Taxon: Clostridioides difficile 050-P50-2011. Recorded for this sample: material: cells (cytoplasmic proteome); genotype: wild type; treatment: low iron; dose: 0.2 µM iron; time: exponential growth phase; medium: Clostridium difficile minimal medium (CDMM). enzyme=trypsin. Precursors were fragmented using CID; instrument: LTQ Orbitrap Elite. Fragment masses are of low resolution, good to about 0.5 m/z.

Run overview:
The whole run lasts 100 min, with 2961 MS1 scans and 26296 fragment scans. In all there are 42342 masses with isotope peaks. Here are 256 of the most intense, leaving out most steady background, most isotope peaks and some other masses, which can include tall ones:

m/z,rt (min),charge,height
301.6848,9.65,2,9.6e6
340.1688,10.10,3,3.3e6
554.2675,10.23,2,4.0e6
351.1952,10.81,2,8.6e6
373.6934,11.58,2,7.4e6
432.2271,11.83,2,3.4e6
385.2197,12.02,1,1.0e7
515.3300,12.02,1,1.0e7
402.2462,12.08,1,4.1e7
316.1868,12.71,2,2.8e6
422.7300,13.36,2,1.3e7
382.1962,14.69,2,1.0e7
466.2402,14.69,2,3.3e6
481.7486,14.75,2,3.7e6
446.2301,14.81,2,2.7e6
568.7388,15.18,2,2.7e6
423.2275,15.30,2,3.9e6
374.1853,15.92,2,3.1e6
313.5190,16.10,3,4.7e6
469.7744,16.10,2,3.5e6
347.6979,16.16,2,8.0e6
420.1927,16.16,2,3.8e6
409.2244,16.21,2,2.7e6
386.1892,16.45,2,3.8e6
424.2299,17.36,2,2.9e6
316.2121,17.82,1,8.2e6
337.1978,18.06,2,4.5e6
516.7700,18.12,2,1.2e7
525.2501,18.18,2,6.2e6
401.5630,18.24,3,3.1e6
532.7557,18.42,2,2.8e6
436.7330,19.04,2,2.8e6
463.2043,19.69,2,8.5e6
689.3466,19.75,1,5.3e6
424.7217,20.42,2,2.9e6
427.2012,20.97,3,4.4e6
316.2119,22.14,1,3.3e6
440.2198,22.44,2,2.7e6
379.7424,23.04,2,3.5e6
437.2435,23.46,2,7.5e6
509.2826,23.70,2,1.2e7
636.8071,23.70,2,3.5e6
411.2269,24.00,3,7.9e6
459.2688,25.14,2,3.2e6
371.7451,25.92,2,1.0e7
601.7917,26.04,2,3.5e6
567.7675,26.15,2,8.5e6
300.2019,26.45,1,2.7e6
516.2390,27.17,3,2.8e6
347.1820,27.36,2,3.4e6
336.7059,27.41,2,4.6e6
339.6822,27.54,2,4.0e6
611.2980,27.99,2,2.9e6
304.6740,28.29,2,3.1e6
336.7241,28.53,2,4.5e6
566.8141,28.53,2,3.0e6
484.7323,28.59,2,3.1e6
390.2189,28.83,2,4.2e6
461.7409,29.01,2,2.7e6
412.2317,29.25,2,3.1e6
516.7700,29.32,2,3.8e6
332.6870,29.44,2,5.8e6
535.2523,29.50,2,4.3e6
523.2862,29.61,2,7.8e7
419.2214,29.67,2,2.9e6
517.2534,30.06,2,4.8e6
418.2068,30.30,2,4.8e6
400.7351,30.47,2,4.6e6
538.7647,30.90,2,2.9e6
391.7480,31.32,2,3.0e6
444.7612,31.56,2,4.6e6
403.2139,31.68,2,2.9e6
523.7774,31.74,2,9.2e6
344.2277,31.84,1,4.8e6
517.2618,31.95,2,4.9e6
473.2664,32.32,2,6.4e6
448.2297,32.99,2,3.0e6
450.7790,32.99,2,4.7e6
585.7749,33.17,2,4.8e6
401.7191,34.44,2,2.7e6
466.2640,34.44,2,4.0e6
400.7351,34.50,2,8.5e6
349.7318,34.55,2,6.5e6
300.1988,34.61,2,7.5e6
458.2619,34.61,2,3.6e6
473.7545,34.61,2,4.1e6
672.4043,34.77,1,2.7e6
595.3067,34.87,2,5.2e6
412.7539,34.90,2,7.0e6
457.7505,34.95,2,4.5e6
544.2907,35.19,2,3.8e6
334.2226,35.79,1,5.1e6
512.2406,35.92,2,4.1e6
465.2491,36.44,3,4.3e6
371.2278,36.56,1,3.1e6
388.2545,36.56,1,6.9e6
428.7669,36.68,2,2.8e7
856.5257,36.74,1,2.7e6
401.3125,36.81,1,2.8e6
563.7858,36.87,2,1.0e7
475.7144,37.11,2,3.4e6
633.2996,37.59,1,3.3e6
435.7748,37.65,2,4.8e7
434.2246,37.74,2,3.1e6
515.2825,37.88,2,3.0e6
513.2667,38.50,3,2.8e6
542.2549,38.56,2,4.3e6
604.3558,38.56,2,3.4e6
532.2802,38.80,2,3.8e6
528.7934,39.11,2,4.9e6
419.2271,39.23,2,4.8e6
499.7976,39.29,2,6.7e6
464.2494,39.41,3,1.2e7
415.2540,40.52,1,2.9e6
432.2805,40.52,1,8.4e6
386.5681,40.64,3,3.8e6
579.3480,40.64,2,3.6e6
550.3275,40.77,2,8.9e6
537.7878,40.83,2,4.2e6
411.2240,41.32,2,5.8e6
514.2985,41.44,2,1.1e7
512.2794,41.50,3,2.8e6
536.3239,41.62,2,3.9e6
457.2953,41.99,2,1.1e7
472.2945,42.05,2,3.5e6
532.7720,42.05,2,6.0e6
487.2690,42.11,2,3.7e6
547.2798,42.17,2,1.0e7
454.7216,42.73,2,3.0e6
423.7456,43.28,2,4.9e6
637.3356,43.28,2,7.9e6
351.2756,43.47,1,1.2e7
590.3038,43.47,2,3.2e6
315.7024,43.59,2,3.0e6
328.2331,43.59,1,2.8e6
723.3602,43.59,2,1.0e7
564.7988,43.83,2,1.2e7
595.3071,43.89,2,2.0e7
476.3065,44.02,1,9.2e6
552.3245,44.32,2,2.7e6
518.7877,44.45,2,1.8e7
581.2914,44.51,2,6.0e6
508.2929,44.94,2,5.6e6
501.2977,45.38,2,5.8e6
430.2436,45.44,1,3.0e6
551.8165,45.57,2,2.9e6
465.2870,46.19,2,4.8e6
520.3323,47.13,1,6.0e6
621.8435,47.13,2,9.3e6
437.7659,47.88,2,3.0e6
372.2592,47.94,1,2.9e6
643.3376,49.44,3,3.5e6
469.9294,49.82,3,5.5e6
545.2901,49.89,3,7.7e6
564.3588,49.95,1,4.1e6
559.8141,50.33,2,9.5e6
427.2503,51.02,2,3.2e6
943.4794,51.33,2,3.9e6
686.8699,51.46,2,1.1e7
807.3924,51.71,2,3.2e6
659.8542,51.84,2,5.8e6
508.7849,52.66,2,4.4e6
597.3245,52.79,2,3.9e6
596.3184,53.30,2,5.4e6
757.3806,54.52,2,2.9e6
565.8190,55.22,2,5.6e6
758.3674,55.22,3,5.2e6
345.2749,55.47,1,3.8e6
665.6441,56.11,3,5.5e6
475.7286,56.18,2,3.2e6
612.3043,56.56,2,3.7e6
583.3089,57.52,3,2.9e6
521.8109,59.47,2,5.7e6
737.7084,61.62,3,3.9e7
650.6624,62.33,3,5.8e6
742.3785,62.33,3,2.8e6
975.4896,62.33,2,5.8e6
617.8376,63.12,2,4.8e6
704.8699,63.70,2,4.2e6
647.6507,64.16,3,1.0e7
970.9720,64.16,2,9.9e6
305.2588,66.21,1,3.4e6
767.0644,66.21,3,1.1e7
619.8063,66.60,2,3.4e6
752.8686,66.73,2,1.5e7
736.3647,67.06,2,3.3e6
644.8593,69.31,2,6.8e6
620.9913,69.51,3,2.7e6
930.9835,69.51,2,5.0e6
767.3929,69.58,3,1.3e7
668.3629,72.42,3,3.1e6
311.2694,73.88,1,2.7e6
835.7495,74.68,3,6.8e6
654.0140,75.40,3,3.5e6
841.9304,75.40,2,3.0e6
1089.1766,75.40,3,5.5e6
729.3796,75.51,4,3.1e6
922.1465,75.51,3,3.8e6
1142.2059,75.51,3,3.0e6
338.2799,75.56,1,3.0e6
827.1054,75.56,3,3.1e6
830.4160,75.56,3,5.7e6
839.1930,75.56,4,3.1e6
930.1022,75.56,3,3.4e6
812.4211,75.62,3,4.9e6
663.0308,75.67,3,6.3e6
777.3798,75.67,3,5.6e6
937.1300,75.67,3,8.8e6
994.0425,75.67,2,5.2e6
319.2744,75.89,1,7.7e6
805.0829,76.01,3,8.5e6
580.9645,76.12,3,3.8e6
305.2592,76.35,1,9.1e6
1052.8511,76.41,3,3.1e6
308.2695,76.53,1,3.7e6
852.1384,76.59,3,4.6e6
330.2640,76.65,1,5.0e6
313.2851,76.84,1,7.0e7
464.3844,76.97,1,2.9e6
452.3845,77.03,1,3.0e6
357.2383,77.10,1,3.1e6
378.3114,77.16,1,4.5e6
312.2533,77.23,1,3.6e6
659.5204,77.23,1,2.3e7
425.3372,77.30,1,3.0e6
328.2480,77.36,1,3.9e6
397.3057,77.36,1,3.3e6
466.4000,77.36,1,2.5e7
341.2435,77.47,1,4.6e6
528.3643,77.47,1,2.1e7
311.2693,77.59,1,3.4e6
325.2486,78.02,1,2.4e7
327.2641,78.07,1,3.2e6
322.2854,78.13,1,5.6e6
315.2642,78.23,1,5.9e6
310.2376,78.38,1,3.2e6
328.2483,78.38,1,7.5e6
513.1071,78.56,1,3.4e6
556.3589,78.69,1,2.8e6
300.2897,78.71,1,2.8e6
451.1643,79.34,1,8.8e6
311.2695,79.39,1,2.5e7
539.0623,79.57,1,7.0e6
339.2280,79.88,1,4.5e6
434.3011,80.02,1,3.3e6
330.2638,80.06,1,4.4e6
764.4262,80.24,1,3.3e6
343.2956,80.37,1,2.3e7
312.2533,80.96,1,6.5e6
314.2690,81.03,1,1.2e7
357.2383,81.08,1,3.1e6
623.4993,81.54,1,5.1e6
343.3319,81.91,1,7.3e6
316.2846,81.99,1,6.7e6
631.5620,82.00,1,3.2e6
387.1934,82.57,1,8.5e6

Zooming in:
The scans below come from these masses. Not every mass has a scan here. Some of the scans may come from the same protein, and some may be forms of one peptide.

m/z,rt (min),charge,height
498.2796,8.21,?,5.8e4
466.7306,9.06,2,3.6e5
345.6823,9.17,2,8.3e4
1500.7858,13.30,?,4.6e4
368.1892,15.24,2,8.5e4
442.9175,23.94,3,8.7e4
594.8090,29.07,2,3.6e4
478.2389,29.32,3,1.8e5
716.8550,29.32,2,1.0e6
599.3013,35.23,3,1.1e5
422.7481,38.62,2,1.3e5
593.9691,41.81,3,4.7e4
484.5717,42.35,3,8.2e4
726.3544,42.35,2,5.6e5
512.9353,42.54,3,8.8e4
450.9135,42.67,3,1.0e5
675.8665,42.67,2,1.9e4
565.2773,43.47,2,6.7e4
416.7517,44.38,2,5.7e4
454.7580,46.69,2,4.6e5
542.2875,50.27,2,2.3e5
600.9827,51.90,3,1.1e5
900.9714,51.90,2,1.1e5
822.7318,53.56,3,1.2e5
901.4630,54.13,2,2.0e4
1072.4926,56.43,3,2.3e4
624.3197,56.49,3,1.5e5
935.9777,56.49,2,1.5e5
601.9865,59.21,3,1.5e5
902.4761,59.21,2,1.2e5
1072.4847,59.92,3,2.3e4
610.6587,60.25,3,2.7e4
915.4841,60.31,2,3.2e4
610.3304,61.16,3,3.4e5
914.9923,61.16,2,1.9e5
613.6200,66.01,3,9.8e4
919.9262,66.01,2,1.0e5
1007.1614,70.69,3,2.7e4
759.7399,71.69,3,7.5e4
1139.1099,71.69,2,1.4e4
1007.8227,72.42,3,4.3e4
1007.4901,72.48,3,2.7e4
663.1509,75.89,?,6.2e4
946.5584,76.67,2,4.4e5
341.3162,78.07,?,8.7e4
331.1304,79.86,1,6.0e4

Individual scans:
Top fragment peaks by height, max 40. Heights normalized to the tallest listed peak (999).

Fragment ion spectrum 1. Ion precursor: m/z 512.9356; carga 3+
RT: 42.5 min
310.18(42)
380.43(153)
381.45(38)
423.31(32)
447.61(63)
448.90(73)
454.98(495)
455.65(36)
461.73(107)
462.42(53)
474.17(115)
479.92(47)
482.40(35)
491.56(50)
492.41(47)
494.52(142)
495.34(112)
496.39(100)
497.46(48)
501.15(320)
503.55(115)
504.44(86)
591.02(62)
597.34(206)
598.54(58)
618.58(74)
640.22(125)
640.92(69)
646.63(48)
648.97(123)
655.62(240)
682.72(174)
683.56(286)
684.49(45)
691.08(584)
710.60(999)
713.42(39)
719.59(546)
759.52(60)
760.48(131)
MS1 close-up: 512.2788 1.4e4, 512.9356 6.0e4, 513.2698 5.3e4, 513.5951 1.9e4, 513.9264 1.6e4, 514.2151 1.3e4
Interpreted peaks:
m/z 310.18: y2
m/z 423.31: y3
m/z 597.34: y5
m/z 760.48: y6
m/z 591.02: y9++
m/z 640.22: y10++
m/z 691.08: y11++
m/z 719.59: y12++
m/z 710.60: y12-H2O++
m/z 461.73: b8-H2O++
m/z 380.43: b7-H2O++ or y6++
m/z 598.54: y5 13C
Call: VGTVKYEYSSIYK, 99%
From: non-specific serine/threonine protein kinase (prkC_2, A0AB74R2A2)

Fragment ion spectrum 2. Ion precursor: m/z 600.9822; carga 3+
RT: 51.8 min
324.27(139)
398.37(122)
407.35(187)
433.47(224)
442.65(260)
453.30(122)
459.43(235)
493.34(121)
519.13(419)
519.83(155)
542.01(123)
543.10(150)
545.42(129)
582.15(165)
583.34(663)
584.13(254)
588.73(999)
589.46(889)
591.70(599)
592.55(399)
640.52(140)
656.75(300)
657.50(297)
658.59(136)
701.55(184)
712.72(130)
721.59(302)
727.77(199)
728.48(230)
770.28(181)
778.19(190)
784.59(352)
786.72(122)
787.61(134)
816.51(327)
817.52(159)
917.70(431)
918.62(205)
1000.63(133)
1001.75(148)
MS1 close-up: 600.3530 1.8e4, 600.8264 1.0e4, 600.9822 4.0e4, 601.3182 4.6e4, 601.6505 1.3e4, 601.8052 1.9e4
Interpreted peaks:
m/z 588.73: y5
m/z 701.55: y6
m/z 816.51: y7
m/z 917.70: y8
m/z 459.43: y8++
m/z 493.34: b9++
m/z 784.59: b14++
m/z 778.19: y14-H2O++
m/z 324.27: b3-H2O
m/z 453.30: b4-H2O
m/z 542.01: b10-H2O++
m/z 817.52: y7 13C
m/z 918.62: y8 13C
Call: EVLENNNATDIQIISK, 90%
From: Pyruvate kinase (pyk, A0AB74R186)

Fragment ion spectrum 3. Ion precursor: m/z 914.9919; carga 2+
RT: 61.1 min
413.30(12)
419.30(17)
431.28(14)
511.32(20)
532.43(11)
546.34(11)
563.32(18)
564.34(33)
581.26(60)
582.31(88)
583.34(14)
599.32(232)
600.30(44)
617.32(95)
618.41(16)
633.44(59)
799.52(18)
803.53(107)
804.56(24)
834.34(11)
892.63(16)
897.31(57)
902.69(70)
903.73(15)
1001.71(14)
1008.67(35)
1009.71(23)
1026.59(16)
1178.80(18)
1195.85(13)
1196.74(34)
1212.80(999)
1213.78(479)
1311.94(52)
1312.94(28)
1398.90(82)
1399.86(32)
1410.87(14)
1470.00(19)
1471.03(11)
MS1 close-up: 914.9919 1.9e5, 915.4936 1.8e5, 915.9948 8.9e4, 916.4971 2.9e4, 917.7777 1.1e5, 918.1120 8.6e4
Interpreted peaks:
m/z 419.30: y4
m/z 532.43: y5
m/z 633.44: y6
m/z 803.53: y8
m/z 902.69: y9
m/z 1212.80: y12
m/z 1311.94: y13
m/z 1398.90: y14
m/z 431.28: b5
m/z 617.32: b7
m/z 1026.59: b11
m/z 1196.74: b13
m/z 1410.87: b15
m/z 413.30: b5-H2O
m/z 599.32: b7-H2O
m/z 1008.67: b11-H2O
m/z 618.41: b7 13C
m/z 804.56: y8 13C
m/z 903.73: y9 13C
m/z 1213.78: y12 13C
m/z 1312.94: y13 13C
m/z 1399.86: y14 13C
Call: GSSQASVPNVVGLTLSNAK, 99%
From: non-specific serine/threonine protein kinase (prkC_2, A0AB74R2A2)

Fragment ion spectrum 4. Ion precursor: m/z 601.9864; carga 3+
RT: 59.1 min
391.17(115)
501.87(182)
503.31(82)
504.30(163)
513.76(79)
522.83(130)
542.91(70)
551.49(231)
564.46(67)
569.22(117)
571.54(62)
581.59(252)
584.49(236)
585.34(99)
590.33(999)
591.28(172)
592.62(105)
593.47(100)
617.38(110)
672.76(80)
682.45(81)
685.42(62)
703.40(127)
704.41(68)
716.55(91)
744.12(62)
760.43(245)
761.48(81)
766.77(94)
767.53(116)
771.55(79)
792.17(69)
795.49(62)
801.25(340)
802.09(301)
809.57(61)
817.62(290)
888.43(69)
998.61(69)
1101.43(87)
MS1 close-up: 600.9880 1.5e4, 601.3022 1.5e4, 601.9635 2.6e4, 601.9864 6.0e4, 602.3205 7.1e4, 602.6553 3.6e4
Interpreted peaks:
m/z 503.31: y5
m/z 590.33: y6
m/z 703.40: y7
m/z 760.43: y8
m/z 888.43: y9
m/z 501.87: y10++
m/z 672.76: y13++
m/z 716.55: y14++
m/z 766.77: y15++
m/z 817.62: y16++
m/z 522.83: b10++
m/z 1101.43: b11
m/z 801.25: b16++
m/z 513.76: b10-H2O++
m/z 551.49: y11++ or b11++
m/z 591.28: y6 13C
m/z 704.41: y7 13C
m/z 761.48: y8 13C
Call: GITTSNEVNQGISSLVGK, 99%
From: ABC transporter sugar-family extracellular solute-binding protein (SAMEA1402366_02698, A0AB74R5S6)

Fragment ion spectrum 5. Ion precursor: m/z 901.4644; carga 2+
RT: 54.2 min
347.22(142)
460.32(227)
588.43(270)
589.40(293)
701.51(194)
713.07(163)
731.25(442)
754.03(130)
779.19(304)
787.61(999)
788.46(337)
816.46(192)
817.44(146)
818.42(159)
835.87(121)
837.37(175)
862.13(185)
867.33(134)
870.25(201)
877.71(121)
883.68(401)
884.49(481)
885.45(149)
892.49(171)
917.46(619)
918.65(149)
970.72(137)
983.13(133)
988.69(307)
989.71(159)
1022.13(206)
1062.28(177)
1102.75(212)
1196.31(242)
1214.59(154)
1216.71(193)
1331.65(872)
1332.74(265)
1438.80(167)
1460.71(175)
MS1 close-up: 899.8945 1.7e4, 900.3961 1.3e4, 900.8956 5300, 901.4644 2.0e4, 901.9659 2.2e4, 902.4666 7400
Against scan 2, this peptide measures about 0.99 Da heavier. Recurring here: scan 2's y5, y6, y7 and y8.
Interpreted peaks:
m/z 347.22: y3
m/z 460.32: y4
m/z 588.43: y5
m/z 701.51: y6
m/z 816.46: y7
m/z 917.46: y8
m/z 988.69: y9
m/z 1102.75: y10
m/z 1216.71: y11
m/z 1331.65: y12
m/z 1460.71: y13
m/z 731.25: y13++
m/z 787.61: y14++
m/z 885.45: b8
m/z 1214.59: b11
m/z 867.33: b8-H2O
m/z 1438.80: b13-NH3
m/z 892.49: precursor-H2O++
m/z 918.65: y8 13C
m/z 989.71: y9 13C
m/z 1332.74: y12 13C
Call: EVLEN(deam)NNATDIQIISK, 90%; alternatively EVLENN(deam)NATDIQIISK, 5%
The fragments leave the site open.
From: Pyruvate kinase (pyk, A0AB74R186)

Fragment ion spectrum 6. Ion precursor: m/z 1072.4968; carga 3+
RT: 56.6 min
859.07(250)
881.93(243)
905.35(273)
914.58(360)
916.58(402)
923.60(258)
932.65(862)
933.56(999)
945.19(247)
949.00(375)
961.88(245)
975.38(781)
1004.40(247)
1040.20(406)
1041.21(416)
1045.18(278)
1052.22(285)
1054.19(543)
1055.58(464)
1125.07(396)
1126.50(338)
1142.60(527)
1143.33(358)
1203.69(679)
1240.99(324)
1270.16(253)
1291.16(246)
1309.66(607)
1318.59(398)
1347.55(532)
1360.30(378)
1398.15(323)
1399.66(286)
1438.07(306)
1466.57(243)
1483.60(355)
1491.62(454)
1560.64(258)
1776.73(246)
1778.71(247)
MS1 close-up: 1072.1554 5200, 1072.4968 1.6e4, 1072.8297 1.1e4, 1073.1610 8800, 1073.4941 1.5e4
Interpreted peaks:
m/z 932.65: y9
m/z 1309.66: y12
m/z 975.38: b9
m/z 1203.69: b11
m/z 1318.59: b12
m/z 1778.71: b16
m/z 1142.60: b20++
m/z 1399.66: b25++
m/z 1491.62: b27++
m/z 945.19: b17-H2O++
Call: NGFKDGENIDIDFQNAQN(deam)DM(ox)PTTQSIASK, 40%; alternatively NGFKDGENIDIDFQNAQNDM(ox)PTTQSIASK picked at isotope +1, 20%; alternatively NGFKDGENIDIDFQNAQNDM(ox)PTTQ(deam)SIASK, 10%
Either deamidation, or the instrument picked a heavier isotope.
From: ABC transporter sugar-family extracellular solute-binding protein (SAMEA1402366_02698, A0AB74R5S6), if the peptide is right

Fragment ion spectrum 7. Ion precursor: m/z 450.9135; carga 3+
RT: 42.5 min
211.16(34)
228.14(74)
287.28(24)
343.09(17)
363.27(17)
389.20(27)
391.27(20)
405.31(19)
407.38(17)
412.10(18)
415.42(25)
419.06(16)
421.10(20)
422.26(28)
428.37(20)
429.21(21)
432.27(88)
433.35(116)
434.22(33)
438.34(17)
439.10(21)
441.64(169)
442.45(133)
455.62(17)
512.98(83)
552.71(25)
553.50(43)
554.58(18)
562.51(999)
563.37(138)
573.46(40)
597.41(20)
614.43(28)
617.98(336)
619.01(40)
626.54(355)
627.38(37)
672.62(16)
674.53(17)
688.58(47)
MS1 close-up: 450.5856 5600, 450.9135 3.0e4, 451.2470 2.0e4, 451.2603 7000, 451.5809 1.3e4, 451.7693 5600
Interpreted peaks:
m/z 597.41: y5
m/z 512.98: y9++
m/z 562.51: y10++
m/z 228.14: b2
m/z 287.28: y3-H2O
m/z 211.16: b2-NH3
m/z 433.35: b8-H2O++
m/z 626.54: y11++ or b6
Call: VQVDALKEYASK, 90%
From: ABC transporter sugar-family extracellular solute-binding protein (SAMEA1402366_02698, A0AB74R5S6)

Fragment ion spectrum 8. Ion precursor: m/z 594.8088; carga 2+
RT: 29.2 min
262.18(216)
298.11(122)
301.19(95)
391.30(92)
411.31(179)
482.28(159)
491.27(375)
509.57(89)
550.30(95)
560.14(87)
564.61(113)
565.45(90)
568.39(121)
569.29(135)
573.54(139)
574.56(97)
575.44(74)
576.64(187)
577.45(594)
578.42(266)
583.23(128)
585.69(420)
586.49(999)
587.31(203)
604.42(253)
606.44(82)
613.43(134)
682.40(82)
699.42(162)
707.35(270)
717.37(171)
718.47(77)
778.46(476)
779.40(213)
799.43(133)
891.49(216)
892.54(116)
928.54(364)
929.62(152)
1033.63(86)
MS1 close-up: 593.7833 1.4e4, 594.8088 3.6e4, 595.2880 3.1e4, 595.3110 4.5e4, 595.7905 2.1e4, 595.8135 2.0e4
Interpreted peaks:
m/z 606.44: y5
m/z 707.35: y6
m/z 778.46: y7
m/z 891.49: y8
m/z 298.11: b3
m/z 411.31: b4
m/z 482.28: b5
m/z 583.23: b6
m/z 799.43: b8
m/z 585.69: precursor-H2O++
m/z 779.40: y7 13C
m/z 892.54: y8 13C
Call: SPIIATTN(deam)NEK, 65%; alternatively SPIIATTNN(deam)EK, 35%
The fragments leave the site open.
From: Pyruvate kinase (pyk, A0AB74R186)

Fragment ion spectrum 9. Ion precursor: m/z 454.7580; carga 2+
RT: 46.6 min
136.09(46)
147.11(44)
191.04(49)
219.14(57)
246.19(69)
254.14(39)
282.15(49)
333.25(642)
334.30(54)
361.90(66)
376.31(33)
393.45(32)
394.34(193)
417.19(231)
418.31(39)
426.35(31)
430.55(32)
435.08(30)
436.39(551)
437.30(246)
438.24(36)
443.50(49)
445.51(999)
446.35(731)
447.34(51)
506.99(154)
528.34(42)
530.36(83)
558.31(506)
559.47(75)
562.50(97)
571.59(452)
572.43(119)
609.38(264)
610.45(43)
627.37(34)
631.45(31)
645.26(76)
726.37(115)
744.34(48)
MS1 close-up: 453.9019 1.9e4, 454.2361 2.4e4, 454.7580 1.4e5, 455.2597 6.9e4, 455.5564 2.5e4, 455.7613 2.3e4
Interpreted peaks:
m/z 147.11: y1
m/z 246.19: y2
m/z 333.25: y3
m/z 609.38: y5
m/z 361.90: y6++
m/z 282.15: b3-H2O
m/z 558.31: b5-H2O
m/z 645.26: b6-H2O
m/z 744.34: b7-H2O
m/z 445.51: precursor-H2O++
m/z 136.09: imm. Y
m/z 559.47: b5-H2O 13C
m/z 610.45: y5 13C
Call: EGLYLSVK, 99%
From: non-specific serine/threonine protein kinase (prkC_2, A0AB74R2A2)

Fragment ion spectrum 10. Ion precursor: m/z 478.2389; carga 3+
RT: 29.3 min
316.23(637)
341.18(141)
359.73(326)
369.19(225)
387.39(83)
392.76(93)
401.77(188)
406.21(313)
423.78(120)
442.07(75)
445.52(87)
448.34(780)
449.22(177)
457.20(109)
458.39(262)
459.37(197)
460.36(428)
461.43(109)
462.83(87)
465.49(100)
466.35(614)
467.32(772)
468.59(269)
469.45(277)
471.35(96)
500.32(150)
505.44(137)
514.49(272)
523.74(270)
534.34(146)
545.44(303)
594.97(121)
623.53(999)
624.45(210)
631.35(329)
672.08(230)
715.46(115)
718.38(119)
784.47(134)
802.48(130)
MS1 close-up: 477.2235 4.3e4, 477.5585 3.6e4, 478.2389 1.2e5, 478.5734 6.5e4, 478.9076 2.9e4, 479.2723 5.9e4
Interpreted peaks:
m/z 406.21: y4
m/z 534.34: y6
m/z 631.35: y7
m/z 316.23: y7++
m/z 718.38: y8
m/z 359.73: y8++
m/z 423.78: y9++
m/z 467.32: y10++
m/z 523.74: y11++
m/z 387.39: b4
m/z 500.32: b5
m/z 715.46: b7
m/z 802.48: b8
m/z 401.77: b8++
m/z 514.49: b11++
m/z 369.19: b4-H2O
m/z 442.07: b9-NH3++
m/z 505.44: b11-H2O++
Call: EGTVLSQSPGAGSSR, 99%
From: non-specific serine/threonine protein kinase (prkC_2, A0AB74R2A2)

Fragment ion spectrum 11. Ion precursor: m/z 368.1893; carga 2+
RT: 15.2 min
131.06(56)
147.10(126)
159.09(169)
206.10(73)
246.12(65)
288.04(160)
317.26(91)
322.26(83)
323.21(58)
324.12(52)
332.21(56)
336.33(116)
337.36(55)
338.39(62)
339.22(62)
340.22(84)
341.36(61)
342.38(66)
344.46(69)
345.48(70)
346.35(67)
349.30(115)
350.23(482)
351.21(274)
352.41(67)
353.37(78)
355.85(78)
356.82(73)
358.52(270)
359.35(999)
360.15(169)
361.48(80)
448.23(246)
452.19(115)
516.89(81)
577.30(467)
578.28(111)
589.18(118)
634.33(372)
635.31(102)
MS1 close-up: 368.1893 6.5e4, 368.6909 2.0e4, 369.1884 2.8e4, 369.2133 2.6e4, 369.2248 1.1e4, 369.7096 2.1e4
Interpreted peaks:
m/z 147.10: y1
m/z 246.12: y2
m/z 317.26: y3
m/z 448.23: y4
m/z 577.30: y5
m/z 634.33: y6
m/z 159.09: b2
m/z 288.04: b3
m/z 589.18: b6
m/z 131.06: a2
m/z 359.35: precursor-H2O++
m/z 578.28: y5 13C
m/z 635.31: y6 13C
Call: TGEMAVK, 99%
From: ABC transporter sugar-family extracellular solute-binding protein (SAMEA1402366_02698, A0AB74R5S6)

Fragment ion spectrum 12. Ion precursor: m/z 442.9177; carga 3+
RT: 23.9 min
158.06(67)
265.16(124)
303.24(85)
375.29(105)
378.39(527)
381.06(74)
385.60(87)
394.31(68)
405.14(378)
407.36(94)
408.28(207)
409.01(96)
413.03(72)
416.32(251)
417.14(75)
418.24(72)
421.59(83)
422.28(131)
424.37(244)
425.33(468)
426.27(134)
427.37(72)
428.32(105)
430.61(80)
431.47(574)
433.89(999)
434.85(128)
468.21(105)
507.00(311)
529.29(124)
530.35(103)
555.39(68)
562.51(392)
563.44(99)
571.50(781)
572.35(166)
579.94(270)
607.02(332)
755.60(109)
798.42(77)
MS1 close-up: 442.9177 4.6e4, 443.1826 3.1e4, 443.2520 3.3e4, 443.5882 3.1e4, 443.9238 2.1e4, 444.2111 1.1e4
Interpreted peaks:
m/z 303.24: y2
m/z 416.32: y3
m/z 529.29: y4
m/z 265.16: y4++
m/z 755.60: y6
m/z 378.39: y6++
m/z 507.00: y8++
m/z 571.50: y9++
m/z 607.02: y10++
m/z 405.14: y10+++
m/z 798.42: b7
m/z 425.33: b4-H2O
m/z 555.39: b5-NH3
m/z 417.14: y3 13C
Call: NAEKEPEIIKR, 99%
From: Peptidoglycan-N-acetylglucosamine deacetylase (pgdA_3, A0A6N2Y640)

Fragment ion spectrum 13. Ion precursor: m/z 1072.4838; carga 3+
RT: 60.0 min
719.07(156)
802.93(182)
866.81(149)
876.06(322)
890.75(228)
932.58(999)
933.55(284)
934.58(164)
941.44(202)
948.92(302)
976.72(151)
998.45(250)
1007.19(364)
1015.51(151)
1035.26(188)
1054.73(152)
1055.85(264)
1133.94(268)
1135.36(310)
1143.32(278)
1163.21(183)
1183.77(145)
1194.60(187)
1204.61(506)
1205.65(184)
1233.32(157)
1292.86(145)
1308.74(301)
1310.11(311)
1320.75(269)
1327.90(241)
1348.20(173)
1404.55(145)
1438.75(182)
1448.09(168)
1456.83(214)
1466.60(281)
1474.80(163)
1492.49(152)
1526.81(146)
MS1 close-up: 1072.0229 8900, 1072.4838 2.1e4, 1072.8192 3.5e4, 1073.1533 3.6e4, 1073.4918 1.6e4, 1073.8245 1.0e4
Interpreted peaks:
m/z 932.58: y9
m/z 1194.60: y11
m/z 1308.74: y12
m/z 719.07: y13++
m/z 948.92: y17++
m/z 1015.51: y27+++
m/z 1204.61: b11
m/z 1466.60: b13
m/z 890.75: b16++
m/z 933.55: y9 13C
m/z 1205.65: b11 13C
Call: N(deam)GFKDGENIDIDFQNAQNDM(ox)PTTQSIASK, 75%; alternatively NGFKDGEN(deam)IDIDFQNAQNDM(ox)PTTQSIASK, 10%
The fragments leave the site open.
From: ABC transporter sugar-family extracellular solute-binding protein (SAMEA1402366_02698, A0AB74R5S6)

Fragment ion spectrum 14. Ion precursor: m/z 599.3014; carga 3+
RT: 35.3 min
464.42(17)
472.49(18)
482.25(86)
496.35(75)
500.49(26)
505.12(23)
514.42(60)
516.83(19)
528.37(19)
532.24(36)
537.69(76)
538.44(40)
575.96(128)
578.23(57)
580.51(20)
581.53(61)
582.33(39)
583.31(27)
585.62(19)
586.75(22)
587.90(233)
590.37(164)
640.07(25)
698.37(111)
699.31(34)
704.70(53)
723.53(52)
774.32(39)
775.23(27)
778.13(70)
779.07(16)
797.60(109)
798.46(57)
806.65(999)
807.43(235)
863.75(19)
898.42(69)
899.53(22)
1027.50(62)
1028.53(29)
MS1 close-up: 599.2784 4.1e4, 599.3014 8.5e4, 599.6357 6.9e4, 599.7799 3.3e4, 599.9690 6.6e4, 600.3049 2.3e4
Interpreted peaks:
m/z 496.35: y4
m/z 723.53: y6
m/z 640.07: y11++
m/z 778.13: y13++
m/z 806.65: y14++
m/z 797.60: y14-H2O++
m/z 575.96: y10++ or y15+++
Call: ALGM(ox)EKPSNENISYVK, 99%
From: ABC transporter sugar-family extracellular solute-binding protein (SAMEA1402366_02698, A0AB74R5S6)

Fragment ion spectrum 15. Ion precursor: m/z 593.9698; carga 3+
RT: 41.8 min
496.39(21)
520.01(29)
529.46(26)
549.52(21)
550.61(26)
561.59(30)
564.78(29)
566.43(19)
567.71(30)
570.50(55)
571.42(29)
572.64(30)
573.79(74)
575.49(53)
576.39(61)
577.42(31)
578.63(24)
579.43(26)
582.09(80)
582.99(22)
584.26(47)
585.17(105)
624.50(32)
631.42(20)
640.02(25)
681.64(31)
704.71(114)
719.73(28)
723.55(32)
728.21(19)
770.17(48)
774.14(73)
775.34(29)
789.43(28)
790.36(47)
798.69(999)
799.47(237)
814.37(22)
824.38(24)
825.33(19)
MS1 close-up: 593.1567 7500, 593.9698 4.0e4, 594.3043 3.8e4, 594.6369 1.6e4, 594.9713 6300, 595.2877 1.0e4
Compared with scan 14, this peptide measures about 15.99 Da lighter. The peaks in common include scan 14's y4 and y6. Moved by the same mass, divided by the ion's charge: that scan's y14++ to 798.69.
Interpreted peaks:
m/z 496.39: y4
m/z 723.55: y6
m/z 704.71: y12++
m/z 798.69: y14++
m/z 814.37: b8
Call: ALGMEKPSNENISYVK, 99%
From: ABC transporter sugar-family extracellular solute-binding protein (SAMEA1402366_02698, A0AB74R5S6)

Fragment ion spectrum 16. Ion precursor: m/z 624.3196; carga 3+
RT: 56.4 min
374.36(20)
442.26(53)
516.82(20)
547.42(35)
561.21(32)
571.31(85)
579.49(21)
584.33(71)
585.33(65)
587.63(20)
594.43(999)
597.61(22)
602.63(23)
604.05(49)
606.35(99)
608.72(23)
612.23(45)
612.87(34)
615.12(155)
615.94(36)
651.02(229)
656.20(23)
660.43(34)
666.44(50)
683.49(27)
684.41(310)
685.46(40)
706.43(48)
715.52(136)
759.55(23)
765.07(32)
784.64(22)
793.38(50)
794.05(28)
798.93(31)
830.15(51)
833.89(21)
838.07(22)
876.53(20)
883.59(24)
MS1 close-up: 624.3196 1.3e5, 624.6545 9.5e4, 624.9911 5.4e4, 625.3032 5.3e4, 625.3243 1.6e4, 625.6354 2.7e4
Interpreted peaks:
m/z 374.36: y3
m/z 584.33: y5
m/z 594.43: y10++
m/z 651.02: y11++
m/z 715.52: y12++
m/z 765.07: y13++
m/z 442.26: b5
m/z 571.31: b6
m/z 684.41: b7
m/z 685.46: b7 13C
Call: GDLGVEIPTEEM(ox)PIVQK, 90%
From: Pyruvate kinase (pyk, A0AB74R186)

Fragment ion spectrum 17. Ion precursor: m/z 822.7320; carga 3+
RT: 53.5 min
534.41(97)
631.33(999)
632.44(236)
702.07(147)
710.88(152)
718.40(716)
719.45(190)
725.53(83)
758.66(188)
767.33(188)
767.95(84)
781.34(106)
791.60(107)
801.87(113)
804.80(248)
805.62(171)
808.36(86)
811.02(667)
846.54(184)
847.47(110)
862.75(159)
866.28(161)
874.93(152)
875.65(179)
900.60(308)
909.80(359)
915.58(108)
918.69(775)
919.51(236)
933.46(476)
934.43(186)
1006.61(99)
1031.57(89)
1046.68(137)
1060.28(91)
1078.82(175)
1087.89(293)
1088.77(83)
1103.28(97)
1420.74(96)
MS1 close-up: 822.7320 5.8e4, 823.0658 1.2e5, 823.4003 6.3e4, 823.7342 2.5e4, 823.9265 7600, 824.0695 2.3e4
Against scan 10, this peptide measures about 1033.48 Da heavier. Recurring here: scan 10's y6, y7 and y8. Shifted by that mass, divided by the ion's charge: that scan's b4 to 1420.74 (b12 here), b8++ to 918.69 (b16++ here).
Interpreted peaks:
m/z 534.41: y6
m/z 631.33: y7
m/z 718.40: y8
m/z 846.54: y9
m/z 933.46: y10
m/z 1046.68: y11
m/z 781.34: y16++
m/z 862.75: y17++
m/z 1087.89: y21++
m/z 1420.74: b12
m/z 710.88: b12++
m/z 767.33: b13++
m/z 811.02: b14++
m/z 874.93: b15++
m/z 918.69: b16++
m/z 1103.28: b21++
m/z 1078.82: y21-H2O++
m/z 702.07: b12-H2O++
m/z 632.44: y7 13C
m/z 719.45: y8 13C
m/z 847.47: y9 13C
m/z 934.43: y10 13C
Call: YEYSSIYKEGTVLSQSPGAGSSR, 90%
From: non-specific serine/threonine protein kinase (prkC_2, A0AB74R2A2)

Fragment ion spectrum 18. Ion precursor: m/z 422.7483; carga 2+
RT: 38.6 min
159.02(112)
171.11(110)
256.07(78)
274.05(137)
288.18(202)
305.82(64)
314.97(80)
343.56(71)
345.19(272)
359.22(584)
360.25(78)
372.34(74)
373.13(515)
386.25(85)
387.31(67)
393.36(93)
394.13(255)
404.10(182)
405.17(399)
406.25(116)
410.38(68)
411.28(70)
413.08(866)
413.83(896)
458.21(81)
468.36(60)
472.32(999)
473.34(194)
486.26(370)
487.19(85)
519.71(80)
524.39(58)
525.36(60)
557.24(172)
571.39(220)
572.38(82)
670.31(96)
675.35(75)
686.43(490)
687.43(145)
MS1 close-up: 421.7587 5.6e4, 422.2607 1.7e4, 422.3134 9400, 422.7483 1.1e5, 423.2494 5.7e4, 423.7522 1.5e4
Interpreted peaks:
m/z 288.18: y2
m/z 359.22: y3
m/z 472.32: y4
m/z 571.39: y5
m/z 686.43: y6
m/z 159.02: b2
m/z 274.05: b3
m/z 373.13: b4
m/z 486.26: b5
m/z 557.24: b6
m/z 670.31: b7
m/z 256.07: b3-H2O
m/z 468.36: b5-H2O
m/z 345.19: a4
m/z 458.21: a5
m/z 413.83: precursor-H2O++
m/z 360.25: y3 13C
m/z 473.34: y4 13C
m/z 487.19: b5 13C
m/z 572.38: y5 13C
m/z 687.43: y6 13C
Call: ASDVLAIR, 99%
From: Pyruvate kinase (pyk, A0AB74R186)

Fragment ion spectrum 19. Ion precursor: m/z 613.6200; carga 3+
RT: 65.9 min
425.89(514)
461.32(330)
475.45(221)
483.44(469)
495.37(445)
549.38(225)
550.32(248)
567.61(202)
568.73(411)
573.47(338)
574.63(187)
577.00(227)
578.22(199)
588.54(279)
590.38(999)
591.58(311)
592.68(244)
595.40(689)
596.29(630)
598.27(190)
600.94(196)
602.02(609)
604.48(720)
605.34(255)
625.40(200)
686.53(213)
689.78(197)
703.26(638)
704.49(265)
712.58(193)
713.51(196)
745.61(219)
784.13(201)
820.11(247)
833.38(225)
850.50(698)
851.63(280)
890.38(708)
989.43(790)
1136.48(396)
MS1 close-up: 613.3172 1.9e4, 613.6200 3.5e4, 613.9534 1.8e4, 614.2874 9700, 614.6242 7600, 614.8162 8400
Interpreted peaks:
m/z 461.32: y4
m/z 590.38: y5
m/z 703.26: y6
m/z 850.50: y7
m/z 425.89: y7++
m/z 475.45: y8++
m/z 588.54: y10++
m/z 784.13: y13++
m/z 549.38: b5
m/z 890.38: b8
m/z 989.43: b9
m/z 495.37: b9++
m/z 1136.48: b10
m/z 568.73: b10++
m/z 625.40: b11++
m/z 689.78: b12++
m/z 833.38: y7-NH3
m/z 745.61: b13-H2O++
m/z 591.58: y5 13C
m/z 851.63: y7 13C
Call: TGNFEDPEVFLEEGQK, 99%
From: Pyruvate kinase (pyk, A0AB74R186)

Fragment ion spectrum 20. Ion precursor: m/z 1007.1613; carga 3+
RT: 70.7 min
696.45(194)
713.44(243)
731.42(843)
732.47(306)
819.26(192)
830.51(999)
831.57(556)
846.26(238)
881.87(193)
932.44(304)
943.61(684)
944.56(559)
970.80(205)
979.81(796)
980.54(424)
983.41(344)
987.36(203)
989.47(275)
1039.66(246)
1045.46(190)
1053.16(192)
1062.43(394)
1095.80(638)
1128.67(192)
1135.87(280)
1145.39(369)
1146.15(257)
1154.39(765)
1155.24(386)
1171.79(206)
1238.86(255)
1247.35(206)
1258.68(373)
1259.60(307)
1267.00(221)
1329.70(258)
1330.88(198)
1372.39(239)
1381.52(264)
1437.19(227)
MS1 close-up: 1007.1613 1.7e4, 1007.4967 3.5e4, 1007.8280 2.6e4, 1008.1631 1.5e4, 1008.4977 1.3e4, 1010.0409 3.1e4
Interpreted peaks:
m/z 731.42: y6
m/z 830.51: y7
m/z 943.61: y8
m/z 1171.79: y10
m/z 846.26: y15++
m/z 881.87: y16++
m/z 979.81: y18++
m/z 1053.16: y19++
m/z 1154.39: y21++
m/z 1247.35: y23++
m/z 713.44: b7
m/z 1062.43: b10
m/z 1258.68: b12
m/z 1329.70: b13
m/z 1095.80: b21++
m/z 1145.39: b22++
m/z 1267.00: b24++
m/z 1437.19: b27++
m/z 696.45: b7-NH3
m/z 1045.46: b10-NH3
m/z 732.47: y6 13C
m/z 831.57: y7 13C
m/z 1259.60: b12 13C
m/z 1330.88: b13 13C
Call: ILNGESVSDM(ox)PVATSDDTDIIVNEDILK, 90%
From: ABC transporter sugar-family extracellular solute-binding protein (SAMEA1402366_02698, A0AB74R5S6)

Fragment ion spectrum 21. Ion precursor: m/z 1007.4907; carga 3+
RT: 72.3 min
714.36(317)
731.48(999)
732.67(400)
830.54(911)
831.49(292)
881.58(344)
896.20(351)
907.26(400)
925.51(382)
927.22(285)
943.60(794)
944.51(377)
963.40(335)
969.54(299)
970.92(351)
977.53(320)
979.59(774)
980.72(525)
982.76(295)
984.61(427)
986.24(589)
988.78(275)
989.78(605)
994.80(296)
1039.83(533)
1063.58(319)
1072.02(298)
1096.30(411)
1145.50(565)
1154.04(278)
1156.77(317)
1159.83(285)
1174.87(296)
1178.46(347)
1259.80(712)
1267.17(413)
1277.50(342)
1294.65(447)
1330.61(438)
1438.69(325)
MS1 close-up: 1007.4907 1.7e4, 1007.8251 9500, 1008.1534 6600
Relative to scan 20, this peptide measures about 0.99 Da heavier. Recurring here: that scan's b21++, b24++, y6, y7, y8, y16++, y18++ and y21++.
Interpreted peaks:
m/z 731.48: y6
m/z 830.54: y7
m/z 943.60: y8
m/z 881.58: y16++
m/z 979.59: y18++
m/z 1154.04: y21++
m/z 714.36: b7
m/z 1063.58: b10
m/z 1330.61: b13
m/z 925.51: b18++
m/z 982.76: b19++
m/z 1039.83: b20++
m/z 1096.30: b21++
m/z 1267.17: b24++
m/z 732.67: y6 13C
m/z 831.49: y7 13C
m/z 944.51: y8 13C
Call: ILN(deam)GESVSDM(ox)PVATSDDTDIIVNEDILK, 80%
From: ABC transporter sugar-family extracellular solute-binding protein (SAMEA1402366_02698, A0AB74R5S6), if the peptide is right

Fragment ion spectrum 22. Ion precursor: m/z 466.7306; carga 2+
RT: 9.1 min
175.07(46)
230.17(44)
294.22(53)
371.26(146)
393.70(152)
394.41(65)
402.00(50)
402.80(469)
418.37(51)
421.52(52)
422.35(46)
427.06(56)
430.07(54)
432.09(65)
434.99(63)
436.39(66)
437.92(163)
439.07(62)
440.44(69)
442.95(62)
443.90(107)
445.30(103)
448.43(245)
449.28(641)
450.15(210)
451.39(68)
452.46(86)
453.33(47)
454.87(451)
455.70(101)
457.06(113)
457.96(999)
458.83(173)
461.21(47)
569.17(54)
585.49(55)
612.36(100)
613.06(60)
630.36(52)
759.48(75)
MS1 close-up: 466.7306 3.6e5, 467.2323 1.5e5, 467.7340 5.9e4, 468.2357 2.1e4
Interpreted peaks: -
Call: no confident match

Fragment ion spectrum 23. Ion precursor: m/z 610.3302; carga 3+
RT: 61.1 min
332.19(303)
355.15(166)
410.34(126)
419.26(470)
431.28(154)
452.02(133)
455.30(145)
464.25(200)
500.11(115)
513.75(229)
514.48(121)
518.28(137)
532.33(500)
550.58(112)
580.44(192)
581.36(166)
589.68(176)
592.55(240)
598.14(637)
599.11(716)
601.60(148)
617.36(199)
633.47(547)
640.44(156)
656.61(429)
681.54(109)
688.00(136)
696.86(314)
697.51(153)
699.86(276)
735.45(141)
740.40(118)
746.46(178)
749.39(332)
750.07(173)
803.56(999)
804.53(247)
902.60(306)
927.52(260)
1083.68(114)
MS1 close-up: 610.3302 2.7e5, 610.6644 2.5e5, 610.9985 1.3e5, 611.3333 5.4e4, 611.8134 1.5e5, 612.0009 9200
Same neutral mass as scan 3, in a different charge state and at about the same time. Shared peaks include that scan's b5, b7, y4, y5, y6, y8 and y9.
Interpreted peaks:
m/z 332.19: y3
m/z 419.26: y4
m/z 532.33: y5
m/z 633.47: y6
m/z 746.46: y7
m/z 803.56: y8
m/z 902.60: y9
m/z 452.02: y9++
m/z 656.61: y13++
m/z 699.86: y14++
m/z 735.45: y15++
m/z 431.28: b5
m/z 518.28: b6
m/z 617.36: b7
m/z 927.52: b10
m/z 464.25: b10++
m/z 513.75: b11++
m/z 1083.68: b12
m/z 599.11: b13++
m/z 749.39: b16++
m/z 455.30: b10-H2O++
m/z 640.44: b14-H2O++
m/z 696.86: b15-H2O++
m/z 804.53: y8 13C
Call: GSSQASVPNVVGLTLSNAK, 99%
From: non-specific serine/threonine protein kinase (prkC_2, A0AB74R2A2)

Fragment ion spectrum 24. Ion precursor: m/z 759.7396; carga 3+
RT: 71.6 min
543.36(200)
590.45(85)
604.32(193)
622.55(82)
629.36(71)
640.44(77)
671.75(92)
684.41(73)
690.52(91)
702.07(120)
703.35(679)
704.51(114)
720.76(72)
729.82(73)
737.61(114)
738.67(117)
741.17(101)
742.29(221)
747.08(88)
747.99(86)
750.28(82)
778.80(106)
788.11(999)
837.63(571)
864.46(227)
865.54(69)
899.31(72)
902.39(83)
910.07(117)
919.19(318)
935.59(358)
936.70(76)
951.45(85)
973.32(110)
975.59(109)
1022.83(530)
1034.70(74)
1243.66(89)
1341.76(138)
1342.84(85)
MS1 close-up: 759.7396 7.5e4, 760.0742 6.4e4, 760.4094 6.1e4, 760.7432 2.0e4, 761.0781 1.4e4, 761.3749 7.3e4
Interpreted peaks:
m/z 543.36: y5
m/z 690.52: y6
m/z 864.46: y8
m/z 935.59: y9
m/z 1034.70: y10
m/z 788.11: y15++
m/z 837.63: y16++
m/z 919.19: y17++
m/z 975.59: y18++
m/z 604.32: b5
m/z 703.35: b6
m/z 1243.66: b11
m/z 671.75: b12++
m/z 973.32: b18++
m/z 1022.83: b19++
m/z 910.07: y17-H2O++
m/z 622.55: b11++ or y12-H2O++
m/z 704.51: b6 13C
m/z 865.54: y8 13C
m/z 936.70: y9 13C
Call: IDVLYVPTDNLVASSM(ox)PIVSK, 90%
From: ABC transporter sugar-family extracellular solute-binding protein (SAMEA1402366_02698, A0AB74R5S6)

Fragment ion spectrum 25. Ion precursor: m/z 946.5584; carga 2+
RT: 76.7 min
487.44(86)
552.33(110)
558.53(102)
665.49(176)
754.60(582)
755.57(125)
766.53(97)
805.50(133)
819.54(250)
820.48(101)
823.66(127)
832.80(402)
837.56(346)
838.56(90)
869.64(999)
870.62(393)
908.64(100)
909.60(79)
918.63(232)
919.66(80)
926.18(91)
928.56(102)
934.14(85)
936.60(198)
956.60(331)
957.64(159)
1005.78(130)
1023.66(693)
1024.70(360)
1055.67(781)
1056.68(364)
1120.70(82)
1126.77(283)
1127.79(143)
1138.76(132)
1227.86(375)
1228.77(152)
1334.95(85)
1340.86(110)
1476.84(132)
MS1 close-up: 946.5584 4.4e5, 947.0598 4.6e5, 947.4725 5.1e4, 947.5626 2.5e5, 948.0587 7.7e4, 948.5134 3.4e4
Interpreted peaks:
m/z 487.44: y5
m/z 558.53: y6
m/z 754.60: y8
m/z 869.64: y9
m/z 956.60: y10
m/z 1055.67: y11
m/z 1126.77: y12
m/z 1227.86: y13
m/z 1340.86: y14
m/z 832.80: y17++
m/z 552.33: b5
m/z 665.49: b6
m/z 766.53: b7
m/z 837.56: b8
m/z 936.60: b9
m/z 1023.66: b10
m/z 1138.76: b11
m/z 1334.95: b13
m/z 1476.84: b15
m/z 823.66: y17-H2O++
m/z 819.54: b8-H2O
m/z 918.63: b9-H2O
m/z 1120.70: b11-H2O
m/z 908.64: a9
m/z 755.57: y8 13C
m/z 820.48: b8-H2O 13C
m/z 838.56: b8 13C
m/z 870.62: y9 13C
m/z 957.64: y10 13C
m/z 1024.70: b10 13C
m/z 1056.68: y11 13C
m/z 1127.79: y12 13C
m/z 1228.77: y13 13C
Call: DIPILITAVSDPVAAGLVK, 99%
From: ABC transporter sugar-family extracellular solute-binding protein (SAMEA1402366_02698, A0AB74R5S6)

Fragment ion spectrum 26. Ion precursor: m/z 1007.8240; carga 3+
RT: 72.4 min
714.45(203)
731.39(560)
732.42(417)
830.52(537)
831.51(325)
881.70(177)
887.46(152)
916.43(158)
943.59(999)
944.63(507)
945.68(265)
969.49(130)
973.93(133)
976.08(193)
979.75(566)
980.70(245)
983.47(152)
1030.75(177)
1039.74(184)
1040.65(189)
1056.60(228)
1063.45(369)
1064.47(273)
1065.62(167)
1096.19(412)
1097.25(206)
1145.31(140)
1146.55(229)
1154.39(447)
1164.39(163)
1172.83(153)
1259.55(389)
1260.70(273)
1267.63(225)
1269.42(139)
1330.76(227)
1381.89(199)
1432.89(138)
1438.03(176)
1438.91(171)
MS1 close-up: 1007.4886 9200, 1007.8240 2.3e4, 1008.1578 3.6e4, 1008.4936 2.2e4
Interpreted peaks:
m/z 731.39: y6
m/z 830.52: y7
m/z 943.59: y8
m/z 1056.60: y9
m/z 881.70: y16++
m/z 979.75: y18++
m/z 1154.39: y21++
m/z 714.45: b7
m/z 916.43: b9
m/z 1063.45: b10
m/z 1259.55: b12
m/z 1330.76: b13
m/z 1039.74: b20++
m/z 1096.19: b21++
m/z 1438.03: b27++
m/z 973.93: b19-H2O++
m/z 831.51: y7 13C
m/z 944.63: y8 13C
m/z 1064.47: b10 13C
m/z 1260.70: b12 13C
Call: ILN(deam)GESVSDM(ox)PVATSDDTDIIVNEDILK picked at isotope +1, 90%
From: ABC transporter sugar-family extracellular solute-binding protein (SAMEA1402366_02698, A0AB74R5S6)

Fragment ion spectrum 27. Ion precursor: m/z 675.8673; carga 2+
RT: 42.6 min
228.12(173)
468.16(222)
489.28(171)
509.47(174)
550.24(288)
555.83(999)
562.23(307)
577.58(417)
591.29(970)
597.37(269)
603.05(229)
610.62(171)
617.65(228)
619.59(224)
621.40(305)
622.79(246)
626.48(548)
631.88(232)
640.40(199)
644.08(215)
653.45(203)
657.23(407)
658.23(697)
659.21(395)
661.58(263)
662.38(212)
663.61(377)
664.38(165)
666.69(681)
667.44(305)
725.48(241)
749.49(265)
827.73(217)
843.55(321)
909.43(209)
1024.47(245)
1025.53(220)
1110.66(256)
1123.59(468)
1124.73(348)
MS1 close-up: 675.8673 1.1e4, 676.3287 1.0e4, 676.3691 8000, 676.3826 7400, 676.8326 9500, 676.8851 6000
The same neutral mass as scan 7, in a different charge state and at about the same time. Shared peaks include scan 7's b2, y5 and y10++.
Interpreted peaks:
m/z 468.16: y4
m/z 597.37: y5
m/z 725.48: y6
m/z 909.43: y8
m/z 1024.47: y9
m/z 1123.59: y10
m/z 562.23: y10++
m/z 228.12: b2
m/z 603.05: b11++
m/z 626.48: b6 or y11++
m/z 666.69: precursor-H2O++
m/z 1124.73: y10 13C
Call: VQVDALKEYASK, 99%
From: ABC transporter sugar-family extracellular solute-binding protein (SAMEA1402366_02698, A0AB74R5S6)

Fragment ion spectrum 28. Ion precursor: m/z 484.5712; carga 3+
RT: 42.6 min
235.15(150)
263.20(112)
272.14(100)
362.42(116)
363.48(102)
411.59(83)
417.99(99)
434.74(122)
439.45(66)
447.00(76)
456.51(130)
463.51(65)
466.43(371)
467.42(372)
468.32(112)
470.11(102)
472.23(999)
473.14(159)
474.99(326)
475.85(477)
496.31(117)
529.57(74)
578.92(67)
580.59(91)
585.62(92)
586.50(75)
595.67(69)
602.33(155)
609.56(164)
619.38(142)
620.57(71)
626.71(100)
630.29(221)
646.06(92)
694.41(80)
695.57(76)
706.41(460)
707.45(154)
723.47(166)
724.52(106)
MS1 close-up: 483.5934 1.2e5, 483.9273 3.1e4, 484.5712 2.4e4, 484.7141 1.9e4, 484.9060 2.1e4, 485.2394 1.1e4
Interpreted peaks:
m/z 496.31: y4
m/z 609.56: y5
m/z 723.47: y6
m/z 362.42: y6++
m/z 626.71: y11++
m/z 630.29: b6
m/z 467.42: y8-H2O++
Call: AQEGDEVNLYVSK, 98%
From: non-specific serine/threonine protein kinase (prkC_2, A0AB74R2A2)

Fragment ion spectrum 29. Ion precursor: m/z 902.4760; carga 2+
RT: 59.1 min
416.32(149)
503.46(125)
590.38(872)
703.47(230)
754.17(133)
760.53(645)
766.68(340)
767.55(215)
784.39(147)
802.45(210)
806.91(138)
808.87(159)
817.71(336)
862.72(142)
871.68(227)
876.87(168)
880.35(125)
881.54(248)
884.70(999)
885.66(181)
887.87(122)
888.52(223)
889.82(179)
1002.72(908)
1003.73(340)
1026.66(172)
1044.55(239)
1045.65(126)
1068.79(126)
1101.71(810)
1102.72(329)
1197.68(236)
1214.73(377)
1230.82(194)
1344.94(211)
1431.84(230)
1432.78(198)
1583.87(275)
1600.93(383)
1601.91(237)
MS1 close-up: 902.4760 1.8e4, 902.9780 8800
The same neutral mass as scan 4, in a different charge state and at about the same time. Recurring here: scan 4's y5, y6, y8, y9 and y16++.
Interpreted peaks:
m/z 416.32: y4
m/z 503.46: y5
m/z 590.38: y6
m/z 760.53: y8
m/z 888.52: y9
m/z 1002.72: y10
m/z 1101.71: y11
m/z 1230.82: y12
m/z 1344.94: y13
m/z 1431.84: y14
m/z 817.71: y16++
m/z 802.45: b8
m/z 1044.55: b10
m/z 1214.73: b12
m/z 1600.93: b16
m/z 784.39: b8-H2O
m/z 1026.66: b10-H2O
m/z 1197.68: b12-NH3
m/z 1583.87: b16-NH3
m/z 703.47: y7 or b7
m/z 1003.73: y10 13C
m/z 1045.65: b10 13C
m/z 1102.72: y11 13C
m/z 1432.78: y14 13C
m/z 1601.91: b16 13C
Call: GITTSNEVNQGISSLVGK, 99%
From: ABC transporter sugar-family extracellular solute-binding protein (SAMEA1402366_02698, A0AB74R5S6)

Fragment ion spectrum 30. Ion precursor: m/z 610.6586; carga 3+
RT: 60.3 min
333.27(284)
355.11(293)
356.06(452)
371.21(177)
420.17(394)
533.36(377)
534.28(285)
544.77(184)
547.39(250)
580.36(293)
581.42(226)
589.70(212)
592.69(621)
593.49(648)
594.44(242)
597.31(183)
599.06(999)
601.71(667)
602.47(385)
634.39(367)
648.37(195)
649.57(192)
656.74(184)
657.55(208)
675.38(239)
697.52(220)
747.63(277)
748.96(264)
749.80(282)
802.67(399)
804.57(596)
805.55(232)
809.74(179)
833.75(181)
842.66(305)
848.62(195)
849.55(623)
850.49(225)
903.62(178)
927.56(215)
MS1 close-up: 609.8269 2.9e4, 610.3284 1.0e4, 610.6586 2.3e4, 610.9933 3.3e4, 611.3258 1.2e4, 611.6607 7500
Relative to scan 23, the neutral mass is about 0.99 Da heavier. Recurring here: that scan's b10, b13++ and b16++.
Interpreted peaks:
m/z 333.27: y3
m/z 420.17: y4
m/z 533.36: y5
m/z 634.39: y6
m/z 747.63: y7
m/z 804.57: y8
m/z 903.62: y9
m/z 927.56: b10
m/z 599.06: b13++
m/z 749.80: b16++
m/z 842.66: b18++
m/z 805.55: y8 13C
Call: GSSQASVPNVVGLTLSN(deam)AK, 85%
From: non-specific serine/threonine protein kinase (prkC_2, A0AB74R2A2)

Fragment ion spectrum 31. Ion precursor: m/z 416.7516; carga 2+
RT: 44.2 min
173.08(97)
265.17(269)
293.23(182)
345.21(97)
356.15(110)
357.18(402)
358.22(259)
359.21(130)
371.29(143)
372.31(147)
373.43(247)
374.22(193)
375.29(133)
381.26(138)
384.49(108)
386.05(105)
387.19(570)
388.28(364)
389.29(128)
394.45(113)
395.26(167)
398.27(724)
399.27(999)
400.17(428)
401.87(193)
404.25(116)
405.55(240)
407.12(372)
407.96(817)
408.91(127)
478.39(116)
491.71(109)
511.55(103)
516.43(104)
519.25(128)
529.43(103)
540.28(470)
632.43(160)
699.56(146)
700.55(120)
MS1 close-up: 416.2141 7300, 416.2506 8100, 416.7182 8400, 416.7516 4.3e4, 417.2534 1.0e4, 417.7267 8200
Interpreted peaks: -
Call: no peptide assigned

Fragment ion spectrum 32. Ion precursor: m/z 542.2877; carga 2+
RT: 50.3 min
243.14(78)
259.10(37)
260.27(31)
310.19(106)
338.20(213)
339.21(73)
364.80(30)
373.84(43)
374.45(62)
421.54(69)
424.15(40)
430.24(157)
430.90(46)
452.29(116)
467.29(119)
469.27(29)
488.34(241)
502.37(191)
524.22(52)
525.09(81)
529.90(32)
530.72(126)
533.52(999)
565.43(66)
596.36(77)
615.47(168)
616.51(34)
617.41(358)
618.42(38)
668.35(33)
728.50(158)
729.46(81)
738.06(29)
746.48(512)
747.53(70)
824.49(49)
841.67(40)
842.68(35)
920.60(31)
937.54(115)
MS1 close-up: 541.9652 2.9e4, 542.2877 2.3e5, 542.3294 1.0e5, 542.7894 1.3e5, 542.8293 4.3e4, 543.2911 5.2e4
Interpreted peaks:
m/z 260.27: y2
m/z 374.45: y3
m/z 488.34: y4
m/z 617.41: y5
m/z 746.48: y6
m/z 373.84: y6++
m/z 430.24: y7++
m/z 338.20: b3
m/z 467.29: b4
m/z 596.36: b5
m/z 824.49: b7
m/z 937.54: b8
m/z 728.50: y6-H2O
m/z 920.60: b8-NH3
m/z 310.19: a3
m/z 533.52: precursor-H2O++
m/z 618.42: y5 13C
m/z 747.53: y6 13C
Call: (pyro)-QLIEENNLK, 98%
From: non-specific serine/threonine protein kinase (prkC_2, A0AB74R2A2)

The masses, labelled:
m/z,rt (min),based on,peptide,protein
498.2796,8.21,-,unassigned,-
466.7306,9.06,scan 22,unassigned,-
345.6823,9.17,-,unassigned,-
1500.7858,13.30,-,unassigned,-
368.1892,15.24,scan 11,TGEMAVK,ABC transporter sugar-family extracellular solute-binding protein (A0AB74R5S6)
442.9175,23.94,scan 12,NAEKEPEIIKR,Peptidoglycan-N-acetylglucosamine deacetylase (A0A6N2Y640)
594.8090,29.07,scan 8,SPIIATTN(deam)NEK (site uncertain),pyk
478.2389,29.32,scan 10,EGTVLSQSPGAGSSR,non-specific serine/threonine protein kinase (A0AB74R2A2)
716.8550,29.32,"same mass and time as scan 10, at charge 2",EGTVLSQSPGAGSSR,non-specific serine/threonine protein kinase (A0AB74R2A2)
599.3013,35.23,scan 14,ALGM(ox)EKPSNENISYVK,ABC transporter sugar-family extracellular solute-binding protein (A0AB74R5S6)
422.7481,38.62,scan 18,ASDVLAIR,pyk
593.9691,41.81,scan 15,ALGMEKPSNENISYVK,ABC transporter sugar-family extracellular solute-binding protein (A0AB74R5S6)
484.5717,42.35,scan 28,AQEGDEVNLYVSK,non-specific serine/threonine protein kinase (A0AB74R2A2)
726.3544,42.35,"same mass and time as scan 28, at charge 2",AQEGDEVNLYVSK,non-specific serine/threonine protein kinase (A0AB74R2A2)
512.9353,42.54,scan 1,VGTVKYEYSSIYK,non-specific serine/threonine protein kinase (A0AB74R2A2)
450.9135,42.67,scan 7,VQVDALKEYASK,ABC transporter sugar-family extracellular solute-binding protein (A0AB74R5S6)
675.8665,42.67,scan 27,VQVDALKEYASK,ABC transporter sugar-family extracellular solute-binding protein (A0AB74R5S6)
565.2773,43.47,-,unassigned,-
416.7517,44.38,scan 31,unassigned,-
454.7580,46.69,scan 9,EGLYLSVK,non-specific serine/threonine protein kinase (A0AB74R2A2)
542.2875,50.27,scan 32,(pyro)-QLIEENNLK,non-specific serine/threonine protein kinase (A0AB74R2A2)
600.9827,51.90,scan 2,EVLENNNATDIQIISK,pyk
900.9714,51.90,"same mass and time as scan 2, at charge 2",EVLENNNATDIQIISK,pyk
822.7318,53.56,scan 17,YEYSSIYKEGTVLSQSPGAGSSR,non-specific serine/threonine protein kinase (A0AB74R2A2)
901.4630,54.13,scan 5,EVLEN(deam)NNATDIQIISK (site uncertain),pyk
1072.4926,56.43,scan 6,NGFKDGENIDIDFQNAQN(deam)DM(ox)PTTQSIASK (only a guess),"ABC transporter sugar-family extracellular solute-binding protein (A0AB74R5S6), if the peptide is right"
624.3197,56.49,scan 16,GDLGVEIPTEEM(ox)PIVQK,pyk
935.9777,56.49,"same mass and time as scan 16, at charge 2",GDLGVEIPTEEM(ox)PIVQK,pyk
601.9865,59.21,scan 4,GITTSNEVNQGISSLVGK,ABC transporter sugar-family extracellular solute-binding protein (A0AB74R5S6)
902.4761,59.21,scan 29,GITTSNEVNQGISSLVGK,ABC transporter sugar-family extracellular solute-binding protein (A0AB74R5S6)
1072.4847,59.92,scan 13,N(deam)GFKDGENIDIDFQNAQNDM(ox)PTTQSIASK (site uncertain),ABC transporter sugar-family extracellular solute-binding protein (A0AB74R5S6)
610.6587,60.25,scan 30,GSSQASVPNVVGLTLSN(deam)AK,non-specific serine/threonine protein kinase (A0AB74R2A2)
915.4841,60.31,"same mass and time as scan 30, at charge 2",GSSQASVPNVVGLTLSN(deam)AK,non-specific serine/threonine protein kinase (A0AB74R2A2)
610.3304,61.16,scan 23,GSSQASVPNVVGLTLSNAK,non-specific serine/threonine protein kinase (A0AB74R2A2)
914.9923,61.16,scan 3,GSSQASVPNVVGLTLSNAK,non-specific serine/threonine protein kinase (A0AB74R2A2)
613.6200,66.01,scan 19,TGNFEDPEVFLEEGQK,pyk
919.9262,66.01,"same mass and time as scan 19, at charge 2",TGNFEDPEVFLEEGQK,pyk
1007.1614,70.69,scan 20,ILNGESVSDM(ox)PVATSDDTDIIVNEDILK,ABC transporter sugar-family extracellular solute-binding protein (A0AB74R5S6)
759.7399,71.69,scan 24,IDVLYVPTDNLVASSM(ox)PIVSK,ABC transporter sugar-family extracellular solute-binding protein (A0AB74R5S6)
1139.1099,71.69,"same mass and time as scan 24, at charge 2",IDVLYVPTDNLVASSM(ox)PIVSK,ABC transporter sugar-family extracellular solute-binding protein (A0AB74R5S6)
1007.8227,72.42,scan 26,ILN(deam)GESVSDM(ox)PVATSDDTDIIVNEDILK picked at isotope +1,ABC transporter sugar-family extracellular solute-binding protein (A0AB74R5S6)
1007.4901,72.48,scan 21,ILN(deam)GESVSDM(ox)PVATSDDTDIIVNEDILK (uncertain),"ABC transporter sugar-family extracellular solute-binding protein (A0AB74R5S6), if the peptide is right"
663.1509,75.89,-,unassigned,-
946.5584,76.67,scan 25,DIPILITAVSDPVAAGLVK,ABC transporter sugar-family extracellular solute-binding protein (A0AB74R5S6)
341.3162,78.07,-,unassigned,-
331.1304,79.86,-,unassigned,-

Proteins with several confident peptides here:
- Scans 1, 3, 9, 10, 17, 23, 28, 30 and 32: 7 peptides of non-specific serine/threonine protein kinase (prkC_2, A0AB74R2A2). These scans cover residues 429-436 and 474-542 of its 671 residues.
- Scans 2, 5, 8, 16, 18 and 19: 5 peptides of Pyruvate kinase (pyk, A0AB74R186). These scans cover residues 78-93, 199-222, 247-263 and 397-407 of its 586 residues.
- Scans 4, 7, 11, 13, 14, 15, 20, 24, 25, 26, 27 and 29: 8 peptides of ABC transporter sugar-family extracellular solute-binding protein (SAMEA1402366_02698, A0AB74R5S6). These scans cover residues 72-100, 126-144, 192-203, 212-250 and 286-336 of its 340 residues. Scans 6 and 21 may belong here too.